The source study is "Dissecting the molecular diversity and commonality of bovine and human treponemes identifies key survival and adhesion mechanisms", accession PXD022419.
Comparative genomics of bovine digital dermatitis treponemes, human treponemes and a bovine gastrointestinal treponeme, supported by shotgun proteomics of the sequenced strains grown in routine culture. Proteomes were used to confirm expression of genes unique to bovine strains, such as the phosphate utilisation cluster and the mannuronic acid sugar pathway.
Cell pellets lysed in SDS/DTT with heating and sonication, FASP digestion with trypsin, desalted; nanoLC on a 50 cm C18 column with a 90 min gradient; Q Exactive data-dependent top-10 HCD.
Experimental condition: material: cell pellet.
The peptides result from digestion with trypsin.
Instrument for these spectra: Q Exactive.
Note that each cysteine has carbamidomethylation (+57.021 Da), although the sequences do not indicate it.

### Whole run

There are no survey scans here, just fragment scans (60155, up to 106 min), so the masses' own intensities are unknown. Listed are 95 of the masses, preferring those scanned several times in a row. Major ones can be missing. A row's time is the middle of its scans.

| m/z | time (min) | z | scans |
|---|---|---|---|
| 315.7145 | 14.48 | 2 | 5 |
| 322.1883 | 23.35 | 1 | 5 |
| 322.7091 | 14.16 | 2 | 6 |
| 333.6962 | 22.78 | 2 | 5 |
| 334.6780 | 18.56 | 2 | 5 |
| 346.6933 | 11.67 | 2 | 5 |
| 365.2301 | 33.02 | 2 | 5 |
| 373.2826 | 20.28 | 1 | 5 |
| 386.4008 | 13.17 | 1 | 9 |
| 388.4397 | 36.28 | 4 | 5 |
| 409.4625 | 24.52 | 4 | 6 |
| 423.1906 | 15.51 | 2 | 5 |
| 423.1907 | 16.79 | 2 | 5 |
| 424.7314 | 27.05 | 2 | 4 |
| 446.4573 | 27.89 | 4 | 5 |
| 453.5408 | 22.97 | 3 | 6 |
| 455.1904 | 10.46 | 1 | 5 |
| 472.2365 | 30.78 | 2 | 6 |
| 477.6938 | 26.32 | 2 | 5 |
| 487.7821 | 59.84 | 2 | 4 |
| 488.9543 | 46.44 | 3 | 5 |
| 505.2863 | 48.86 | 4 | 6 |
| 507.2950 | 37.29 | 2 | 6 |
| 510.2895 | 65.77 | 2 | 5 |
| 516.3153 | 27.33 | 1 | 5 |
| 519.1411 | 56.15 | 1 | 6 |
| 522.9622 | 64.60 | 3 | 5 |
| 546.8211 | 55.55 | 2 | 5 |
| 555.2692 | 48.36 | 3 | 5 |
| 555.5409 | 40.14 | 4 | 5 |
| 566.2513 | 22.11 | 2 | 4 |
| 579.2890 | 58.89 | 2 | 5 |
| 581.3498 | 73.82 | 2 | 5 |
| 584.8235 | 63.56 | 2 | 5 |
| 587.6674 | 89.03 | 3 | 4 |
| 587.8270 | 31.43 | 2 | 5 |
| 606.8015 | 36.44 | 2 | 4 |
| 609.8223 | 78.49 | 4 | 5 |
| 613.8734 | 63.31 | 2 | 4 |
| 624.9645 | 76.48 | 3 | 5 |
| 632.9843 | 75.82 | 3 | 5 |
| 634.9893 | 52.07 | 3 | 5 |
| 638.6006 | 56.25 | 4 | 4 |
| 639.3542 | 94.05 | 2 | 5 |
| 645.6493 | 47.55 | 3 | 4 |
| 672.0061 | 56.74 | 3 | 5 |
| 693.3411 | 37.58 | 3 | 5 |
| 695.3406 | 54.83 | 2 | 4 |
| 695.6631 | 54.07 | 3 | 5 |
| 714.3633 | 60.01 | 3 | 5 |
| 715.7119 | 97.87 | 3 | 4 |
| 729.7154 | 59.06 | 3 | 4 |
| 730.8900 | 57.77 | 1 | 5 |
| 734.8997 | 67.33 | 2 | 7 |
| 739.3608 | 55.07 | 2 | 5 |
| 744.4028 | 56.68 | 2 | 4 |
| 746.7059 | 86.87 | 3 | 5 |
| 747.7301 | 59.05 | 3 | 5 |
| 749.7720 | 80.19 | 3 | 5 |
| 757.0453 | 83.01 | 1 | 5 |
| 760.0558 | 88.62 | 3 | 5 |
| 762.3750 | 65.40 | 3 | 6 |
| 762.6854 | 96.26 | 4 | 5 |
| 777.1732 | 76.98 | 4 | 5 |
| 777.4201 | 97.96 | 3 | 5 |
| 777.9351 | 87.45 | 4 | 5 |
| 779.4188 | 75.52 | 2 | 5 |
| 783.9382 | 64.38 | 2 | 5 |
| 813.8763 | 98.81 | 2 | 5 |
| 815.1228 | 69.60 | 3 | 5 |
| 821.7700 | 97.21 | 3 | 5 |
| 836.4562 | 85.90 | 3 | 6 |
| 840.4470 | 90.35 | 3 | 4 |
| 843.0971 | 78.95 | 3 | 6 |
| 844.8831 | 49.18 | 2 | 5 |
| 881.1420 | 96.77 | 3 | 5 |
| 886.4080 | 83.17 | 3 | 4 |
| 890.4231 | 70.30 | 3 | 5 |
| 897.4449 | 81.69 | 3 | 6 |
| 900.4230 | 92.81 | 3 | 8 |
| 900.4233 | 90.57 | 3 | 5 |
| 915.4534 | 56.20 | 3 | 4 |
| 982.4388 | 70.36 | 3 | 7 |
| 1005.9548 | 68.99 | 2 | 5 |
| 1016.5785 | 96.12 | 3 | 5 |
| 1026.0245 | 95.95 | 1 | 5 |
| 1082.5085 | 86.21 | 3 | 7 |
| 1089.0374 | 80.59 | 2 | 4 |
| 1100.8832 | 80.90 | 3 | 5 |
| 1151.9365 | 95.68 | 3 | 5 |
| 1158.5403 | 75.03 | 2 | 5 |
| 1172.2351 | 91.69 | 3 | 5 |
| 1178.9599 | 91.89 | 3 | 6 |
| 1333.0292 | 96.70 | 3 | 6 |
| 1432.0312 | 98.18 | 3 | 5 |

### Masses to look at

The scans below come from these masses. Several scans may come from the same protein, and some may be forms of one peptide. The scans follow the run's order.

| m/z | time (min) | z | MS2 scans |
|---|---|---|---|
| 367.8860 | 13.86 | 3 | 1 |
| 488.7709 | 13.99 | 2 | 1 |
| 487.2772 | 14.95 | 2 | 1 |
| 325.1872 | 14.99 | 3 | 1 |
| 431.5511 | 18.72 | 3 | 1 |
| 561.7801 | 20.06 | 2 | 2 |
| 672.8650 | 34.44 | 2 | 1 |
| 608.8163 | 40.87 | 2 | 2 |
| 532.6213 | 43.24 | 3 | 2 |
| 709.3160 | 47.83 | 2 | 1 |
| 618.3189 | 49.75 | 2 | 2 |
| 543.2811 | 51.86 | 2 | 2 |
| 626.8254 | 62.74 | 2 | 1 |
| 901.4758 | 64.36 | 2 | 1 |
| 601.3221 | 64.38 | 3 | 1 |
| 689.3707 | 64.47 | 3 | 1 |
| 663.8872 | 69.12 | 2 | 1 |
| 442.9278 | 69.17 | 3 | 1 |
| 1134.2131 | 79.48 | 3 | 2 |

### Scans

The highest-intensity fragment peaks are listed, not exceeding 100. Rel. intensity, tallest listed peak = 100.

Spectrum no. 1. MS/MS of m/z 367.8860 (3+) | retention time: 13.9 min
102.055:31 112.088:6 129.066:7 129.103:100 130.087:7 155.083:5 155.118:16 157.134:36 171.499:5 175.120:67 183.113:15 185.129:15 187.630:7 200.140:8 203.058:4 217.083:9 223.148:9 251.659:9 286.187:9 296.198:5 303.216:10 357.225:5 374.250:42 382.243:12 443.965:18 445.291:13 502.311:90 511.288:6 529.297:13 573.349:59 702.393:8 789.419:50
Peptide candidates:
#1 KALSEAGAAKR (prob. 0.99)
Fragment ions: 102.055 = Imm-E; 112.088 = Imm-R-NH3; 129.066 = int AG; 157.134 = int AL-CO; 175.120 = y1+; 183.113 = b2-NH3+; 185.129 = int AL; 187.630 = y3++; 200.140 = b2+; 217.083 = int SE; 223.148 = y4++; 251.659 = y5++; 286.187 = y2-NH3+; 296.198 = b3-NH3+; 303.216 = y2+; 357.225 = y3-NH3+; 374.250 = y3+; 382.243 = b4-H2O+; 445.291 = y4+; 502.311 = y5+; 511.288 = b5-H2O+; 529.297 = b5+; 573.349 = y6+; 702.393 = y7+; 789.419 = y8+

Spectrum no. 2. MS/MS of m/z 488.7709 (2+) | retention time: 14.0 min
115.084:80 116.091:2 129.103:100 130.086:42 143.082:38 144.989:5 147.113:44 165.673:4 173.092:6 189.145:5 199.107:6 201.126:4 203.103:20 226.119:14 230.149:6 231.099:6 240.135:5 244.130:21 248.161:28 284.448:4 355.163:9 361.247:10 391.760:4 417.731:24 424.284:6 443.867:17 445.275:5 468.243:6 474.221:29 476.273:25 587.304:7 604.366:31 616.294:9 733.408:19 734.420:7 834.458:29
Peptide candidates:
#1 AATEKDITK (prob. 0.99)
Fragment ions: 129.103 = y1-H2O+; 130.086 = y1-NH3+; 143.082 = b2+; 147.113 = y1+; 173.092 = int AT; 203.103 = int TE-CO; 226.119 = b3-H2O+; 230.149 = y2-H2O+; 231.099 = int TE; 244.130 = b3+; 248.161 = y2+; 355.163 = b4-H2O+; 361.247 = y3+; 417.731 = y7++; 474.221 = int TEKD; 476.273 = y4+; 604.366 = y5+; 616.294 = b6+; 733.408 = y6+; 834.458 = y7+

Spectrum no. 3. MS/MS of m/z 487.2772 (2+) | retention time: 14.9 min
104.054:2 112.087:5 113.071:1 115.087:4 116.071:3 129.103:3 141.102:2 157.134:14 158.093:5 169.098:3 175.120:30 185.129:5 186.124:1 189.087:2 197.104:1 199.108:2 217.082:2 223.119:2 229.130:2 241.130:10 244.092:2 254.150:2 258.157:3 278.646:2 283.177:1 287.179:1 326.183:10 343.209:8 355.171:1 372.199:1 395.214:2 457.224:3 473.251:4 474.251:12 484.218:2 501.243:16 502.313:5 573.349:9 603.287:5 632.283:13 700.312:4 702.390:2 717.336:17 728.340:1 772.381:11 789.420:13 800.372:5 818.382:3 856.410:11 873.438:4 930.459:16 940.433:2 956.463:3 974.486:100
Relative to scan 1, the neutral mass is about 128.10 Da lighter. Recurring here: scan 1's y1+, y5+, y6+, y7+ and y8+.
Peptide candidates:
#1 ALSEAGAAKR (prob. 0.99)
Fragment ions: 112.087 = Imm-R-NH3; 157.134 = a2+; 158.093 = y1-NH3+; 175.120 = y1+; 185.129 = b2+; 254.150 = b3-H2O+; 287.179 = y6++; 395.214 = y8++; 502.313 = y5+; 573.349 = y6+; 702.390 = y7+; 789.420 = y8+
Likely interfering peptide: TRNEMPAR [z=2] - 258.157 = b2+; 343.209 = y3+; 372.199 = b3+; 474.251 = y4+; 501.243 = b4+; 632.283 = b5+; 717.336 = y6+; 800.372 = b7+; 873.438 = y7+

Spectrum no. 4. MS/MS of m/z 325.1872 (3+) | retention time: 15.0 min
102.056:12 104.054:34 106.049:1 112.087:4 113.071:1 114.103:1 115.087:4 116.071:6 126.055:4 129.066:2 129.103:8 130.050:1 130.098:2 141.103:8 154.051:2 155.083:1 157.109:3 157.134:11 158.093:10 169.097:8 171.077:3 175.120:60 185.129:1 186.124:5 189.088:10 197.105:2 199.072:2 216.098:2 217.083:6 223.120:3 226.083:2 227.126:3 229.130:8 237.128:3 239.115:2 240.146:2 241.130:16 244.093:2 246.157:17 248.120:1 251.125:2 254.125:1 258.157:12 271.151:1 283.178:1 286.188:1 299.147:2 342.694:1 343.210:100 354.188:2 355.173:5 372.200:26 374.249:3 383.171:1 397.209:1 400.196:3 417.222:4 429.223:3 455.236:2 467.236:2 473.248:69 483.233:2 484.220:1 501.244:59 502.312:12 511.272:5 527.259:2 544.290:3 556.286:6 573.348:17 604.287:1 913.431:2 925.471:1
Same neutral mass as scan 3, in a different charge state and at about the same time. The peaks in common include that scan's b2+, y1+, y5+ and y6+.
Peptide candidates:
#1 ALSEAGAAKR (prob. 0.98)
Fragment ions: 102.056 = Imm-E; 112.087 = Imm-R-NH3; 157.109 = y1-H2O+; 157.134 = a2+; 158.093 = y1-NH3+; 175.120 = y1+; 185.129 = b2+; 286.188 = y2-NH3+; 342.694 = y7-H2O++; 374.249 = y3+; 502.312 = y5+; 573.348 = y6+

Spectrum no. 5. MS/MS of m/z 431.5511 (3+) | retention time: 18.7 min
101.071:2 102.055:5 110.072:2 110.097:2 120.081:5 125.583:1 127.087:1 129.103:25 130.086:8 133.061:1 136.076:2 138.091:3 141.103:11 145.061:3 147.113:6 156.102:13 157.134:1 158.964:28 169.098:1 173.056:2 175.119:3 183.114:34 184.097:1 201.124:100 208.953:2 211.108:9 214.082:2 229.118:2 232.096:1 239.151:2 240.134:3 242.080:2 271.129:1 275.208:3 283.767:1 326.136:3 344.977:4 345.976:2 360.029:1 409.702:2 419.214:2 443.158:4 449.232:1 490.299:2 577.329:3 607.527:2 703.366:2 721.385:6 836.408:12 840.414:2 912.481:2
Peptide candidates:
#1 DIEVDGSSSQKK (prob. 0.99)
Fragment ions: 101.071 = Imm-Q; 102.055 = Imm-E; 129.103 = y1-H2O+; 130.086 = y1-NH3+; 145.061 = int GS; 147.113 = y1+; 173.056 = int DG; 201.124 = a2+; 211.108 = b2-H2O+; 229.118 = b2+; 275.208 = y2+; 409.702 = y8-H2O++; 490.299 = y4+; 577.329 = y5+; 721.385 = y7+; 836.408 = y8+

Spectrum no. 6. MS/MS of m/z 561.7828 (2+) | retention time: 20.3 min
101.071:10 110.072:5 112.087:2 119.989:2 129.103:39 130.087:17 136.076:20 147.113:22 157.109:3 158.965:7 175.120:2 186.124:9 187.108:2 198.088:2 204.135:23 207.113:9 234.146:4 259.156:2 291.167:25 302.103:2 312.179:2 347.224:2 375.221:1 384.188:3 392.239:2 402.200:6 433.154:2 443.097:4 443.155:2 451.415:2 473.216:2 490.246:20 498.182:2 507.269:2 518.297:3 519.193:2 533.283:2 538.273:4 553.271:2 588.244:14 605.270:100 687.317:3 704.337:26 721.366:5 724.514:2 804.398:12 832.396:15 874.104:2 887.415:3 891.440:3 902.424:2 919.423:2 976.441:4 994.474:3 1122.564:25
Peptide candidates:
#1 RFADDVQSGK (prob. 0.99)
Fragment ions: 101.071 = Imm-Q; 112.087 = Imm-R-NH3; 129.103 = y1-H2O+; 130.087 = y1-NH3+; 147.113 = y1+; 186.124 = y2-H2O+; 187.108 = y2-NH3+; 204.135 = y2+; 291.167 = y3+; 347.224 = a3+; 402.200 = y4-NH3+; 473.216 = b4-NH3+; 490.246 = b4+; 518.297 = y5+; 553.271 = precursor-NH3++; 588.244 = b5-NH3+; 605.270 = b5+; 687.317 = b6-NH3+; 704.337 = b6+; 804.398 = a7+; 832.396 = b7+; 891.440 = a8+; 919.423 = b8+; 976.441 = b9+

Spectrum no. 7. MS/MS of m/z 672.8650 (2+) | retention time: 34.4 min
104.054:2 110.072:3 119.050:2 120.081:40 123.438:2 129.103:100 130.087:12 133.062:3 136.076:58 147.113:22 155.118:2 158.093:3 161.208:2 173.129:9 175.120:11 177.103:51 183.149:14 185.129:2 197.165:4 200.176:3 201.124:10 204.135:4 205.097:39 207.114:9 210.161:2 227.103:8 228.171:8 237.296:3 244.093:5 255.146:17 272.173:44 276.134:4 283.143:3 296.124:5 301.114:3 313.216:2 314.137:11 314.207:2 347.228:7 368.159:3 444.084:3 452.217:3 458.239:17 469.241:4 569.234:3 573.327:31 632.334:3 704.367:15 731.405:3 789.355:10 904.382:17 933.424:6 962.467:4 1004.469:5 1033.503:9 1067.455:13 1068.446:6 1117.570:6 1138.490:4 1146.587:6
Peptide candidates:
#1 KVLANDMPESLK (prob. 0.99)
Fragment ions: 104.054 = Imm-M; 129.103 = y1-H2O+; 130.087 = y1-NH3+; 147.113 = y1+; 200.176 = a2+; 210.161 = b2-H2O+; 228.171 = b2+; 347.228 = y3+; 573.327 = y5+; 704.367 = y6+; 933.424 = y8+; 1004.469 = y9+; 1117.570 = y10+

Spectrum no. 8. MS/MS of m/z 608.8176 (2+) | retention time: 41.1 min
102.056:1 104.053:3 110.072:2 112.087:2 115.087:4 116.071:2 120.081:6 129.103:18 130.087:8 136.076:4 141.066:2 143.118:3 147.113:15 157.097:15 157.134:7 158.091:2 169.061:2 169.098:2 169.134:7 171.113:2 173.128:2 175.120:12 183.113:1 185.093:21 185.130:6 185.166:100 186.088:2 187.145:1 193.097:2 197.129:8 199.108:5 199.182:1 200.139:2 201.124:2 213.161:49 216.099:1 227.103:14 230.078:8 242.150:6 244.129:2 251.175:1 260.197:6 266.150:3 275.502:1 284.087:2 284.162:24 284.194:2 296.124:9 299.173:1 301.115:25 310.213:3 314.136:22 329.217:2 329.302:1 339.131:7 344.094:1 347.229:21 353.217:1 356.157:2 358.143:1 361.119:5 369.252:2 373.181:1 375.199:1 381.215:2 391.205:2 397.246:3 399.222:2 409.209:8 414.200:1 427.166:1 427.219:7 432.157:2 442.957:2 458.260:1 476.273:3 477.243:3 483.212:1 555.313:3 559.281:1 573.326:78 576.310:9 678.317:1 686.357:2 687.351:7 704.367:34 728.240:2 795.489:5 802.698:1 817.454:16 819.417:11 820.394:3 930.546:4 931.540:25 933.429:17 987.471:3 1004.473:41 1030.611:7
Against scan 7, the neutral mass is about 128.09 Da lighter. The peaks in common include scan 7's y1+, y3+, y5+, y6+, y8+ and y9+.
Peptide candidates:
#1 VLANDMPESLK (prob. 0.99)
Fragment ions: 102.056 = Imm-E; 104.053 = Imm-M; 129.103 = y1-H2O+; 130.087 = y1-NH3+; 147.113 = y1+; 157.134 = int LA-CO; 158.091 = int AN-CO; 173.128 = int SL-CO; 183.113 = int SL-H2O; 185.130 = int LA; 185.166 = a2+; 186.088 = int AN; 199.108 = int PE-CO; 201.124 = int SL; 213.161 = b2+; 227.103 = int PE; 230.078 = int ND; 260.197 = y2+; 284.194 = b3+; 296.124 = int PES-H2O; 299.173 = int LAN; 301.115 = int AND; 314.136 = int PES; 329.217 = y3-H2O+; 347.229 = y3+; 358.143 = int MPE; 361.119 = int NDM; 381.215 = b4-NH3+; 414.200 = int LAND; 427.219 = int PESL; 432.157 = int ANDM; 458.260 = y4-H2O+; 476.273 = y4+; 555.313 = y5-H2O+; 559.281 = y10++; 573.326 = y5+; 686.357 = y6-H2O+; 704.367 = y6+; 933.429 = y8+; 1004.473 = y9+
Likely interfering peptide: SPVILQVSSGAR [z=2] - 175.120 = y1+; 185.093 = b2+; 284.162 = b3+; 397.246 = b4+; 477.243 = y5+; 576.310 = y6+; 817.454 = y8+

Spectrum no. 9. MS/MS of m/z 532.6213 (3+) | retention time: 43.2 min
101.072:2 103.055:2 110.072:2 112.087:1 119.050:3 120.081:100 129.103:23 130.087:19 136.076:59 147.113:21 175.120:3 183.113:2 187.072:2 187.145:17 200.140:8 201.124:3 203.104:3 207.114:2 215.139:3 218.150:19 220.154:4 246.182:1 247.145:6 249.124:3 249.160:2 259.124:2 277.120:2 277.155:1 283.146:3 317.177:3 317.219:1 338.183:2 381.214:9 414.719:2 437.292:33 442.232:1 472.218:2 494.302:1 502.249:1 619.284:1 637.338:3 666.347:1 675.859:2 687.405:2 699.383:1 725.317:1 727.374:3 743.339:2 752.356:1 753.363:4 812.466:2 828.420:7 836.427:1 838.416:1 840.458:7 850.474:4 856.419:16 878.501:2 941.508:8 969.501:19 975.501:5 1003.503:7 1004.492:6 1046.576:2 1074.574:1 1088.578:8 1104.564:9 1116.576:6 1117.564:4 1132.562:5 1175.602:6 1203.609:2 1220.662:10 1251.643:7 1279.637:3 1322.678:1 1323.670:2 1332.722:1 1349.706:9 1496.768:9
Peptide candidates:
#1 VFEGERPSSLLYAK (prob. 0.99)
Fragment ions: 112.087 = Imm-R-NH3; 120.081 = Imm-F; 129.103 = y1-H2O+; 130.087 = y1-NH3+; 136.076 = Imm-Y; 147.113 = y1+; 187.072 = int EG; 200.140 = y2-H2O+; 201.124 = y2-NH3+; 218.150 = y2+; 247.145 = b2+; 249.124 = int FE-CO; 249.160 = int LY-CO; 277.120 = int FE; 277.155 = int LY; 381.214 = y3+; 472.218 = int EGER; 494.302 = y4+; 666.347 = y12-H2O++; 878.501 = y8+; 1220.662 = y11+; 1349.706 = y12+; 1496.768 = y13+

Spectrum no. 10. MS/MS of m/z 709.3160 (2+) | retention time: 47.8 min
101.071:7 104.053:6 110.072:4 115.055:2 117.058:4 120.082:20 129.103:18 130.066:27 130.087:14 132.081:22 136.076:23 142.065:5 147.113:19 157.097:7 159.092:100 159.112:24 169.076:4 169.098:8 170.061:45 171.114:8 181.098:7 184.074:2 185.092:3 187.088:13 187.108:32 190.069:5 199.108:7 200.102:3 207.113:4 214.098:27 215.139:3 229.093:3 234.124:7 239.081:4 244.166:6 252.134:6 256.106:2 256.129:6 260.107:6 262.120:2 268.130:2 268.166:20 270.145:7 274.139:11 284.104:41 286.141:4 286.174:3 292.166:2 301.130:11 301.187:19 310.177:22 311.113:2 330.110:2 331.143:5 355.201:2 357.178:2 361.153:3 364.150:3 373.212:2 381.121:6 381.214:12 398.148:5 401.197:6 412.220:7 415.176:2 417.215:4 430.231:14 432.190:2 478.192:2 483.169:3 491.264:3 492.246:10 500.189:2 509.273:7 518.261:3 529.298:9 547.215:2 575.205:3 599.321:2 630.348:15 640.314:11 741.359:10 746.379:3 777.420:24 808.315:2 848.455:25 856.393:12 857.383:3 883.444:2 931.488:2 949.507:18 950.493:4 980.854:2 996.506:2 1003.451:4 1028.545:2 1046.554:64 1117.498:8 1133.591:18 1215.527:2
Peptide candidates:
#1 WNNFDTMQAYK (prob. 0.99)
Fragment ions: 101.071 = Imm-Q; 104.053 = Imm-M; 120.082 = Imm-F; 129.103 = y1-H2O+; 130.087 = y1-NH3+; 136.076 = Imm-Y; 147.113 = y1+; 159.092 = Imm-W; 284.104 = b2-NH3+; 292.166 = y2-H2O+; 301.130 = b2+; 310.177 = y2+; 331.143 = int MQA; 361.153 = int TMQ; 364.150 = int FDT; 381.214 = y3+; 398.148 = b3-NH3+; 415.176 = b3+; 432.190 = int TMQA; 478.192 = int NFDT; 491.264 = y4-H2O+; 492.246 = y4-NH3+; 509.273 = y4+; 640.314 = y5+; 741.359 = y6+; 856.393 = y7+; 1003.451 = y8+; 1117.498 = y9+
Likely interfering peptide: VSVSPTAFTVEGPK [z=2] - 187.108 = b2+; 244.166 = y2+; 286.174 = b3+; 301.187 = y3+; 373.212 = b4+; 430.231 = y4+; 529.298 = y5+; 630.348 = y6+; 777.420 = y7+; 848.455 = y8+; 949.507 = y9+; 1046.554 = y10+; 1133.591 = y11+

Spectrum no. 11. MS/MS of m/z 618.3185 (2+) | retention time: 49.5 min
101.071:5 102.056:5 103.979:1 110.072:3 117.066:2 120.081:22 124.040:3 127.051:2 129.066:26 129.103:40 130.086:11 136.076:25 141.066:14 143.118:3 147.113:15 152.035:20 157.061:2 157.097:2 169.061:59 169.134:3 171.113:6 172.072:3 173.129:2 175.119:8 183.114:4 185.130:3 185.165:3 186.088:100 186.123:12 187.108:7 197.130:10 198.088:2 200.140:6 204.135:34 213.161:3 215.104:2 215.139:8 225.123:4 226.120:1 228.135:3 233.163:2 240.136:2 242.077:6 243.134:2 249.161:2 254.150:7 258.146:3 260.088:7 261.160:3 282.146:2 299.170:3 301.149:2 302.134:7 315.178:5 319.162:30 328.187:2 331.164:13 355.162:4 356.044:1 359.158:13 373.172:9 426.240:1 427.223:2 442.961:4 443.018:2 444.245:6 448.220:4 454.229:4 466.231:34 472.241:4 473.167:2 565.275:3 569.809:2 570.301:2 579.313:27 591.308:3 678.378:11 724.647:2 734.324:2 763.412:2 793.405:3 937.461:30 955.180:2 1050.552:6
Peptide candidates:
#1 GQLGSDVLFN[+0.9840]GK (prob. 0.99)
Fragment ions: 101.071 = Imm-Q; 120.081 = Imm-F; 129.103 = y1-H2O+; 130.086 = y1-NH3+; 143.118 = int LG-CO; 147.113 = y1+; 169.061 = b2-NH3+; 171.113 = int LG; 185.165 = int VL-CO; 186.088 = b2+; 186.123 = y2-H2O+; 187.108 = y2-NH3+; 204.135 = y2+; 213.161 = int VL; 215.104 = int DV; 233.163 = int LF-CO; 240.136 = int LGS-H2O; 242.077 = int GSD-H2O; 258.146 = int LGS; 260.088 = int GSD; 261.160 = int LF; 282.146 = b3-NH3+; 299.170 = b3+; 301.149 = y3-H2O+; 302.134 = y3-NH3+; 319.162 = y3+; 328.187 = int DVL; 359.158 = int GSDV; 373.172 = int LGSD; 448.220 = y4-H2O+; 466.231 = y4+; 579.313 = y5+; 678.378 = y6+; 793.405 = y7+; 937.461 = y9+; 1050.552 = y10+

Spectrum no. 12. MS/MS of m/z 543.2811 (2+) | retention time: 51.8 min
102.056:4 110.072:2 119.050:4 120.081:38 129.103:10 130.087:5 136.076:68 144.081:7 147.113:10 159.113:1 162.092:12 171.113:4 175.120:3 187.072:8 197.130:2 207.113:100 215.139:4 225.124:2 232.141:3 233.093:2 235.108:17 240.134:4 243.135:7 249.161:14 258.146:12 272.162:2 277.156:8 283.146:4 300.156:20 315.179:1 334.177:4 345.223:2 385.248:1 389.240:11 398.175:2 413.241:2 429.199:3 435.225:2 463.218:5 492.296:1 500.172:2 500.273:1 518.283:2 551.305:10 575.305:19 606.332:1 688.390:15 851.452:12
Peptide candidates:
#1 SFYLGELEK (prob. 0.99)
Fragment ions: 102.056 = Imm-E; 120.081 = Imm-F; 129.103 = y1-H2O+; 130.087 = y1-NH3+; 136.076 = Imm-Y; 147.113 = y1+; 171.113 = int LG; 187.072 = int GE; 207.113 = a2+; 215.139 = int EL-CO; 225.124 = int EL-H2O; 235.108 = b2+; 243.135 = int EL; 249.161 = int YL-CO; 258.146 = y2-H2O+; 277.156 = int YL; 300.156 = int LGE; 334.177 = int YLG; 389.240 = y3+; 398.175 = b3+; 413.241 = int LGEL; 429.199 = int GELE; 463.218 = int YLGE; 500.273 = y4-H2O+; 518.283 = y4+; 575.305 = y5+; 688.390 = y6+; 851.452 = y7+

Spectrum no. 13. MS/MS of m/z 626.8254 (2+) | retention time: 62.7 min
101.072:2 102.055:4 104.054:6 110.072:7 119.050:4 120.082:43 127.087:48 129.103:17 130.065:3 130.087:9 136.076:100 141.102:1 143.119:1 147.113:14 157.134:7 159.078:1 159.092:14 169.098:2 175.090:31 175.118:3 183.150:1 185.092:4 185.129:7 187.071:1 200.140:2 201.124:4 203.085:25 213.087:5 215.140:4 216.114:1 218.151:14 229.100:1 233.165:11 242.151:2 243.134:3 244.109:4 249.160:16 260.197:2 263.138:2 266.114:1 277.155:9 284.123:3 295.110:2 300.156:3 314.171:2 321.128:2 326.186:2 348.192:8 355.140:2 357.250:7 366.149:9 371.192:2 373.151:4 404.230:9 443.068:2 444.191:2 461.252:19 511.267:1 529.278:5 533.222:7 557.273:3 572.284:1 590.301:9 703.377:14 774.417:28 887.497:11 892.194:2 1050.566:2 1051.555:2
Peptide candidates:
#1 AMYLALEGWAK (prob. 0.99)
Fragment ions: 102.055 = Imm-E; 104.054 = Imm-M; 129.103 = y1-H2O+; 130.087 = y1-NH3+; 136.076 = Imm-Y; 147.113 = y1+; 157.134 = int LA-CO; 159.078 = int EG-CO; 159.092 = Imm-W; 175.090 = a2+; 185.129 = int LA; 187.071 = int EG; 200.140 = y2-H2O+; 201.124 = y2-NH3+; 203.085 = b2+; 215.140 = int LE-CO; 216.114 = int GW-CO; 218.151 = y2+; 243.134 = int LE; 244.109 = int GW; 249.160 = int YL-CO; 277.155 = int YL; 295.110 = int MY; 300.156 = int LEG; 314.171 = int ALE; 348.192 = int YLA; 355.140 = int EGW-H2O; 366.149 = b3+; 371.192 = int ALEG; 373.151 = int EGW; 404.230 = y3+; 444.191 = int EGWA; 461.252 = y4+; 572.284 = y5-H2O+; 590.301 = y5+; 703.377 = y6+; 774.417 = y7+; 887.497 = y8+; 1050.566 = y9+

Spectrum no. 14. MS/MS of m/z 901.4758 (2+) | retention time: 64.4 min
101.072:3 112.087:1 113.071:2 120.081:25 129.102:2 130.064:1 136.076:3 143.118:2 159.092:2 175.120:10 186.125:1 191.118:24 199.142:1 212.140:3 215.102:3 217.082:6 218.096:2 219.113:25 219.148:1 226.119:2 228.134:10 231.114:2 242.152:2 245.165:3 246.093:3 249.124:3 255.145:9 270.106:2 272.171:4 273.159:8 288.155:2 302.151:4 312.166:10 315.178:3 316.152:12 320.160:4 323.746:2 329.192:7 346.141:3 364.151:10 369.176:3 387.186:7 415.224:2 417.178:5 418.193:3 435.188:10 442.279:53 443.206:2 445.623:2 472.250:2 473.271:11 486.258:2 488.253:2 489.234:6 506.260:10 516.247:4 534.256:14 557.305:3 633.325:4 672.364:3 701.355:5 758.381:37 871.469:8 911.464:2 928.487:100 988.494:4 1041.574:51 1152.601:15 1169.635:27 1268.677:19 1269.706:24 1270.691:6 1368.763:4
Peptide candidates:
#1 AFTDVVQIGIGGSDLGPR (prob. 0.99)
Fragment ions: 101.072 = Imm-Q; 112.087 = Imm-R-NH3; 120.081 = Imm-F; 175.120 = y1+; 191.118 = a2+; 215.102 = int DV; 217.082 = int TD; 219.113 = b2+; 228.134 = int VQ; 231.114 = int FT-H2O; 242.152 = int QI; 249.124 = int FT; 255.145 = y2-NH3+; 272.171 = y2+; 302.151 = b3-H2O+; 312.166 = y3-NH3+; 316.152 = int TDV; 320.160 = b3+; 329.192 = y3+; 346.141 = int FTD-H2O; 364.151 = int FTD; 417.178 = b4-H2O+; 435.188 = b4+; 442.279 = y4+; 506.260 = a5+; 516.247 = b5-H2O+; 534.256 = b5+; 557.305 = y5+; 633.325 = b6+; 701.355 = y7+; 758.381 = y8+; 871.469 = y9+; 911.464 = y10-NH3+; 928.487 = y10+; 1041.574 = y11+; 1152.601 = y12-NH3+; 1169.635 = y12+

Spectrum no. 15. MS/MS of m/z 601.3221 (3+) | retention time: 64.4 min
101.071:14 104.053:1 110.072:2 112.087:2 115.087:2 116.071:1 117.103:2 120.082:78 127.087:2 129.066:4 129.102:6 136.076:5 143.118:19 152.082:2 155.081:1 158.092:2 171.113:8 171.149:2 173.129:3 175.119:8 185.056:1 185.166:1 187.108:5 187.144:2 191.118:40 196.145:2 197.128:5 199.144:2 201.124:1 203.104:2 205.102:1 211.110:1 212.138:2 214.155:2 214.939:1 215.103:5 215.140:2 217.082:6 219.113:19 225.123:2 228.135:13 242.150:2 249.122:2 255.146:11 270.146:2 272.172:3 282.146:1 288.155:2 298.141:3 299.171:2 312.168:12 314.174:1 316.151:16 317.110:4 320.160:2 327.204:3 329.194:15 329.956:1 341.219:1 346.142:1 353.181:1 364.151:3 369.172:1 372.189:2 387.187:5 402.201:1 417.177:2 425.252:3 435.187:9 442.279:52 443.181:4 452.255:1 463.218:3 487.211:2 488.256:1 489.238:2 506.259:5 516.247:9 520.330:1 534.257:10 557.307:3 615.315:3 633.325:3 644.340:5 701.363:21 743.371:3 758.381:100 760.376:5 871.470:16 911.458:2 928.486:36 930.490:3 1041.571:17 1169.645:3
The same neutral mass as scan 14, in a different charge state and at about the same time. Shared peaks include scan 14's y3+, y4+, y5+, y7+, y8+, y9+, y10+ and y11+.
Peptide candidates:
#1 AFTDVVQIGIGGSDLGPR (prob. 0.99)
Fragment ions: 101.071 = Imm-Q; 112.087 = Imm-R-NH3; 120.082 = Imm-F; 127.087 = int GP-CO; 143.118 = int IG-CO; 155.081 = int GP; 158.092 = y1-NH3+; 171.113 = int IG; 171.149 = int VV-CO; 175.119 = y1+; 187.108 = int DV-CO; 191.118 = a2+; 199.144 = int VV; 214.155 = int QI-CO; 215.103 = int DV; 217.082 = int TD; 219.113 = b2+; 228.135 = int VQ; 242.150 = int QI; 249.122 = int FT; 255.146 = y2-NH3+; 272.172 = y2+; 298.141 = int TDV-H2O; 299.171 = int QIG; 312.168 = y3-NH3+; 314.174 = int DVV; 316.151 = int TDV; 317.110 = int GGSD; 320.160 = b3+; 327.204 = int VVQ; 329.194 = y3+; 341.219 = int VQI; 346.142 = int FTD-H2O; 364.151 = int FTD; 417.177 = b4-H2O+; 425.252 = y4-NH3+; 435.187 = b4+; 442.279 = y4+; 463.218 = int FTDV; 506.259 = a5+; 516.247 = b5-H2O+; 534.257 = b5+; 557.307 = y5+; 615.315 = b6-H2O+; 633.325 = b6+; 644.340 = y6+; 701.363 = y7+; 743.371 = b7-H2O+; 758.381 = y8+; 871.470 = y9+; 911.458 = y10-NH3+; 928.486 = y10+; 1041.571 = y11+

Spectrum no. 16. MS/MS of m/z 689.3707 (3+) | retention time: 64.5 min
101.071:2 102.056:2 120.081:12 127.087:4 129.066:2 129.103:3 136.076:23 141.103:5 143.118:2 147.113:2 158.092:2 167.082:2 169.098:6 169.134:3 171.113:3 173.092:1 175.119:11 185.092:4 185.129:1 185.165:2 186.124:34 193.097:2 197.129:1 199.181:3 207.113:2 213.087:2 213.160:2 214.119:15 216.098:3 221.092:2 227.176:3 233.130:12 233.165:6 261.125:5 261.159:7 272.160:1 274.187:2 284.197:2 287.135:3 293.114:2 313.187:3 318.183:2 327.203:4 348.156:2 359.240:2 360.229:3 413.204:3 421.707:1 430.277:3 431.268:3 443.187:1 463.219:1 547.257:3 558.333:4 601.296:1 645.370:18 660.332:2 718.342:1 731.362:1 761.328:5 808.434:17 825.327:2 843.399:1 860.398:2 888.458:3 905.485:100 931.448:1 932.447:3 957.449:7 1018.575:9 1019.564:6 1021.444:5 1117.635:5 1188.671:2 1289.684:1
Peptide candidates:
#1 NVLGYETTAVLPYSQALAR (prob. 0.99)
Fragment ions: 101.071 = Imm-Q; 102.056 = Imm-E; 136.076 = Imm-Y; 143.118 = int LG-CO; 158.092 = y1-NH3+; 171.113 = int LG; 173.092 = int TA; 175.119 = y1+; 185.129 = int AL; 185.165 = int VL-CO; 186.124 = a2+; 193.097 = int GY-CO; 213.160 = int VL; 214.119 = b2+; 216.098 = int SQ; 221.092 = int GY; 233.130 = int PY-CO; 261.125 = int PY; 272.160 = int TAV; 284.197 = int AVL; 287.135 = int SQA; 293.114 = int YE; 313.187 = int QAL; 327.203 = b3+; 348.156 = int PYS; 359.240 = y3+; 430.277 = y4+; 463.219 = int LGYE; 558.333 = y5+; 645.370 = y6+; 660.332 = int PYSQAL; 808.434 = y7+; 888.458 = y8-NH3+; 905.485 = y8+; 931.448 = b9-H2O+; 932.447 = b9-NH3+; 1018.575 = y9+; 1117.635 = y10+; 1188.671 = y11+
Likely interfering peptide: LFVAVPSLDTPVCDM[+15.9949]EVR [z=3] - 261.159 = b2+; 274.187 = y2+; 360.229 = b3+; 431.268 = b4+; 825.327 = y6+; 1021.444 = y8+

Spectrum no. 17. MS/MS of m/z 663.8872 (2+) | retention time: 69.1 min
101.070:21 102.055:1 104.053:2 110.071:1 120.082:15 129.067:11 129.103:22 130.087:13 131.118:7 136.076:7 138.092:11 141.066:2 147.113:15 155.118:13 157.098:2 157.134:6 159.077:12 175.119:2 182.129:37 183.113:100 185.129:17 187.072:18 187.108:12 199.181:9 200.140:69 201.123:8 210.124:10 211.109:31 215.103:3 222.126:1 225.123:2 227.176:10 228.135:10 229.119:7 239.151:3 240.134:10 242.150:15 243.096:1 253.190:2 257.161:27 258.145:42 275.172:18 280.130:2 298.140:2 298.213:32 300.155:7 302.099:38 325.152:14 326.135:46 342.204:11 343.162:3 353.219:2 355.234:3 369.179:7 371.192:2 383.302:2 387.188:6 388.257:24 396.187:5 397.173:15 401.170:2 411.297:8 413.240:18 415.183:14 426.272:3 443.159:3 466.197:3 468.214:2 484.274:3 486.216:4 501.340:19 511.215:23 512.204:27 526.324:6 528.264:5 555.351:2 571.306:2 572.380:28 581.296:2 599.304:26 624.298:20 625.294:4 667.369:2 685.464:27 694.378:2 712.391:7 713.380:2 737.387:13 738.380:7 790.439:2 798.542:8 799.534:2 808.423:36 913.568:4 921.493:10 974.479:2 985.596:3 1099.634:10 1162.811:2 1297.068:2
Peptide candidates:
#1 QVDADILALLQK (prob. 0.99)
Fragment ions: 101.070 = a1+; 129.103 = y1-H2O+; 130.087 = y1-NH3+; 147.113 = y1+; 157.134 = int LA-CO; 159.077 = int DA-CO; 185.129 = int LA; 187.072 = int DA; 187.108 = int VD-CO; 199.181 = int IL-CO; 200.140 = a2+; 201.123 = int DI-CO; 210.124 = b2-H2O+; 211.109 = b2-NH3+; 215.103 = int VD; 227.176 = int IL; 228.135 = b2+; 229.119 = int DI; 242.150 = int LQ; 257.161 = y2-H2O+; 258.145 = y2-NH3+; 275.172 = y2+; 298.213 = int ILA; 300.155 = int ADI; 302.099 = int DAD; 325.152 = b3-H2O+; 326.135 = b3-NH3+; 342.204 = int DIL; 343.162 = b3+; 355.234 = int LLQ; 388.257 = y3+; 396.187 = b4-H2O+; 397.173 = b4-NH3+; 401.170 = int VDAD; 411.297 = int ILAL; 413.240 = int ADIL; 415.183 = int DADI; 426.272 = int ALLQ; 501.340 = y4+; 511.215 = b5-H2O+; 512.204 = b5-NH3+; 555.351 = y5-NH3+; 572.380 = y5+; 624.298 = b6-H2O+; 685.464 = y6+; 737.387 = b7-H2O+; 798.542 = y7+; 808.423 = b8-H2O+; 913.568 = y8+; 921.493 = b9-H2O+; 1099.634 = y10+

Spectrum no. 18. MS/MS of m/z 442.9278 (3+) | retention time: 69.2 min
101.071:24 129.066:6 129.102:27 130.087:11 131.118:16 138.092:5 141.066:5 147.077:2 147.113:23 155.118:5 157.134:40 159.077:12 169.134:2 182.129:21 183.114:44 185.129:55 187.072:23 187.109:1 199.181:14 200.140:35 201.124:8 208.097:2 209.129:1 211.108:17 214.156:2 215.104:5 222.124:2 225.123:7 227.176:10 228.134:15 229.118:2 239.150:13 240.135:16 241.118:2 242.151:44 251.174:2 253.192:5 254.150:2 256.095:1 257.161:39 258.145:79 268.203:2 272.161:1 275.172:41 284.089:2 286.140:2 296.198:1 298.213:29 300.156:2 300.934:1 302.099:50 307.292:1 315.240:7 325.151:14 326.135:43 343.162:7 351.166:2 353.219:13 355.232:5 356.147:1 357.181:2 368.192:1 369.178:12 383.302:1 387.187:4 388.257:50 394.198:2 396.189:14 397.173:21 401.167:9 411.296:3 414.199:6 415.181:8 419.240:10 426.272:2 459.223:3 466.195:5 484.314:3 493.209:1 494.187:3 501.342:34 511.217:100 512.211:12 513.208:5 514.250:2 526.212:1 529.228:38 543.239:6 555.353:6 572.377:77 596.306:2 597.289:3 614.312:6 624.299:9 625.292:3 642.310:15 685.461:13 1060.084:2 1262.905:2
Same neutral mass as scan 17, at another charge and at about the same time. The peaks in common include scan 17's b2+, b3+, y1+, y2+, y3+, y4+, y5+ and y6+.
Peptide candidates:
#1 QVDADILALLQK (prob. 0.99)
Fragment ions: 101.071 = a1+; 129.102 = y1-H2O+; 130.087 = y1-NH3+; 138.092 = y2++; 147.113 = y1+; 157.134 = int LA-CO; 159.077 = int DA-CO; 185.129 = int LA; 187.072 = int DA; 187.109 = int VD-CO; 199.181 = int IL-CO; 200.140 = a2+; 201.124 = int DI-CO; 211.108 = b2-NH3+; 214.156 = int LQ-CO; 215.104 = int VD; 227.176 = int IL; 228.134 = b2+; 229.118 = int DI; 242.151 = int LQ; 251.174 = y4++; 257.161 = y2-H2O+; 258.145 = y2-NH3+; 275.172 = y2+; 286.140 = int VDA; 298.213 = int ILA; 300.156 = int ADI; 302.099 = int DAD; 325.151 = b3-H2O+; 326.135 = b3-NH3+; 343.162 = b3+; 355.232 = int LLQ; 388.257 = y3+; 396.189 = b4-H2O+; 397.173 = b4-NH3+; 401.167 = int VDAD; 411.296 = int ILAL; 414.199 = b4+; 415.181 = int DADI; 426.272 = int ALLQ; 484.314 = y4-NH3+; 501.342 = y4+; 511.217 = b5-H2O+; 529.228 = b5+; 555.353 = y5-NH3+; 572.377 = y5+; 614.312 = a6+; 624.299 = b6-H2O+; 642.310 = b6+; 685.461 = y6+

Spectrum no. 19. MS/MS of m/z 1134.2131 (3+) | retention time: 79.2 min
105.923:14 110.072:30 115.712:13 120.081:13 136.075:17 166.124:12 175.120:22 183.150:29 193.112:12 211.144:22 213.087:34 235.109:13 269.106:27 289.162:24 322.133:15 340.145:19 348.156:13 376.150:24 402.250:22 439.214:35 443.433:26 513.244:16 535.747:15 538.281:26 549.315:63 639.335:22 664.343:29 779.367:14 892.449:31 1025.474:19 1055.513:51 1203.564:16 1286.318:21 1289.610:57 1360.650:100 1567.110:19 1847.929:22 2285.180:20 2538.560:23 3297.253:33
Peptide candidates:
#1 HMAVVTSETSPLANNPDYLASFYIDDFIGGR (prob. 0.99)
Fragment ions: 110.072 = Imm-H; 120.081 = Imm-F; 136.075 = Imm-Y; 175.120 = y1+; 183.150 = int PL-CO; 193.112 = y4-NH3++; 211.144 = int PL; 213.087 = int PD; 235.109 = int SF; 269.106 = b2+; 289.162 = y3+; 322.133 = b3-H2O+; 340.145 = b3+; 376.150 = int PDY; 402.250 = y4+; 439.214 = b4+; 513.244 = b10-H2O++; 538.281 = b5+; 549.315 = y5+; 639.335 = b6+; 664.343 = y6+; 779.367 = y7+; 892.449 = y8+; 1025.474 = b10-H2O+; 1055.513 = y9+; 1289.610 = y11+; 1360.650 = y12+

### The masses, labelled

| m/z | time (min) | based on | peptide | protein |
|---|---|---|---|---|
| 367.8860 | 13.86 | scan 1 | KALSEAGAAKR | pgi |
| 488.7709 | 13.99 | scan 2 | AATEKDITK | pgi |
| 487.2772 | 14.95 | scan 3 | ALSEAGAAKR | pgi |
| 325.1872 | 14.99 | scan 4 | ALSEAGAAKR | pgi |
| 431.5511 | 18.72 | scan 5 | DIEVDGSSSQKK | pgi |
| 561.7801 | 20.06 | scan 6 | RFADDVQSGK | pgi |
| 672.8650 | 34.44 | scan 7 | KVLANDMPESLK | pgi |
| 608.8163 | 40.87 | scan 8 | VLANDMPESLK | pgi |
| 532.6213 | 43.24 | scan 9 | VFEGERPSSLLYAK | pgi |
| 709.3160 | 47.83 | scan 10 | WNNFDTMQAYK | pgi |
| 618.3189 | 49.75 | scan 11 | GQLGSDVLFN[+0.9840]GK | pgi |
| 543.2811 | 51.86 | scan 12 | SFYLGELEK | pgi |
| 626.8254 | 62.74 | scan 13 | AMYLALEGWAK | pgi |
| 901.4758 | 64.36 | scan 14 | AFTDVVQIGIGGSDLGPR | pgi |
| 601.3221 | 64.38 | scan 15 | AFTDVVQIGIGGSDLGPR | pgi |
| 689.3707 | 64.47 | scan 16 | NVLGYETTAVLPYSQALAR | pgi |
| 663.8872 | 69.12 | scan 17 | QVDADILALLQK | pgi |
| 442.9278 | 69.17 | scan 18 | QVDADILALLQK | pgi |
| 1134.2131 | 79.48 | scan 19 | HMAVVTSETSPLANNPDYLASFYIDDFIGGR | pgi |

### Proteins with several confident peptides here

- Scans 1, 2, 3, 4, 5, 6, 7, 8, 9, 10, 11, 12, 13, 14, 15, 16, 17, 18 and 19: 16 peptides of Glucose-6-phosphate isomerase (pgi, A0A0B7H033, Treponema phagedenis). These scans cover residues 3-13, 25-35, 54-65, 100-111, 115-123, 126-135, 143-171, 238-268, 302-310, 325-343, 413-424, 448-461 and 505-516 of its 525 residues.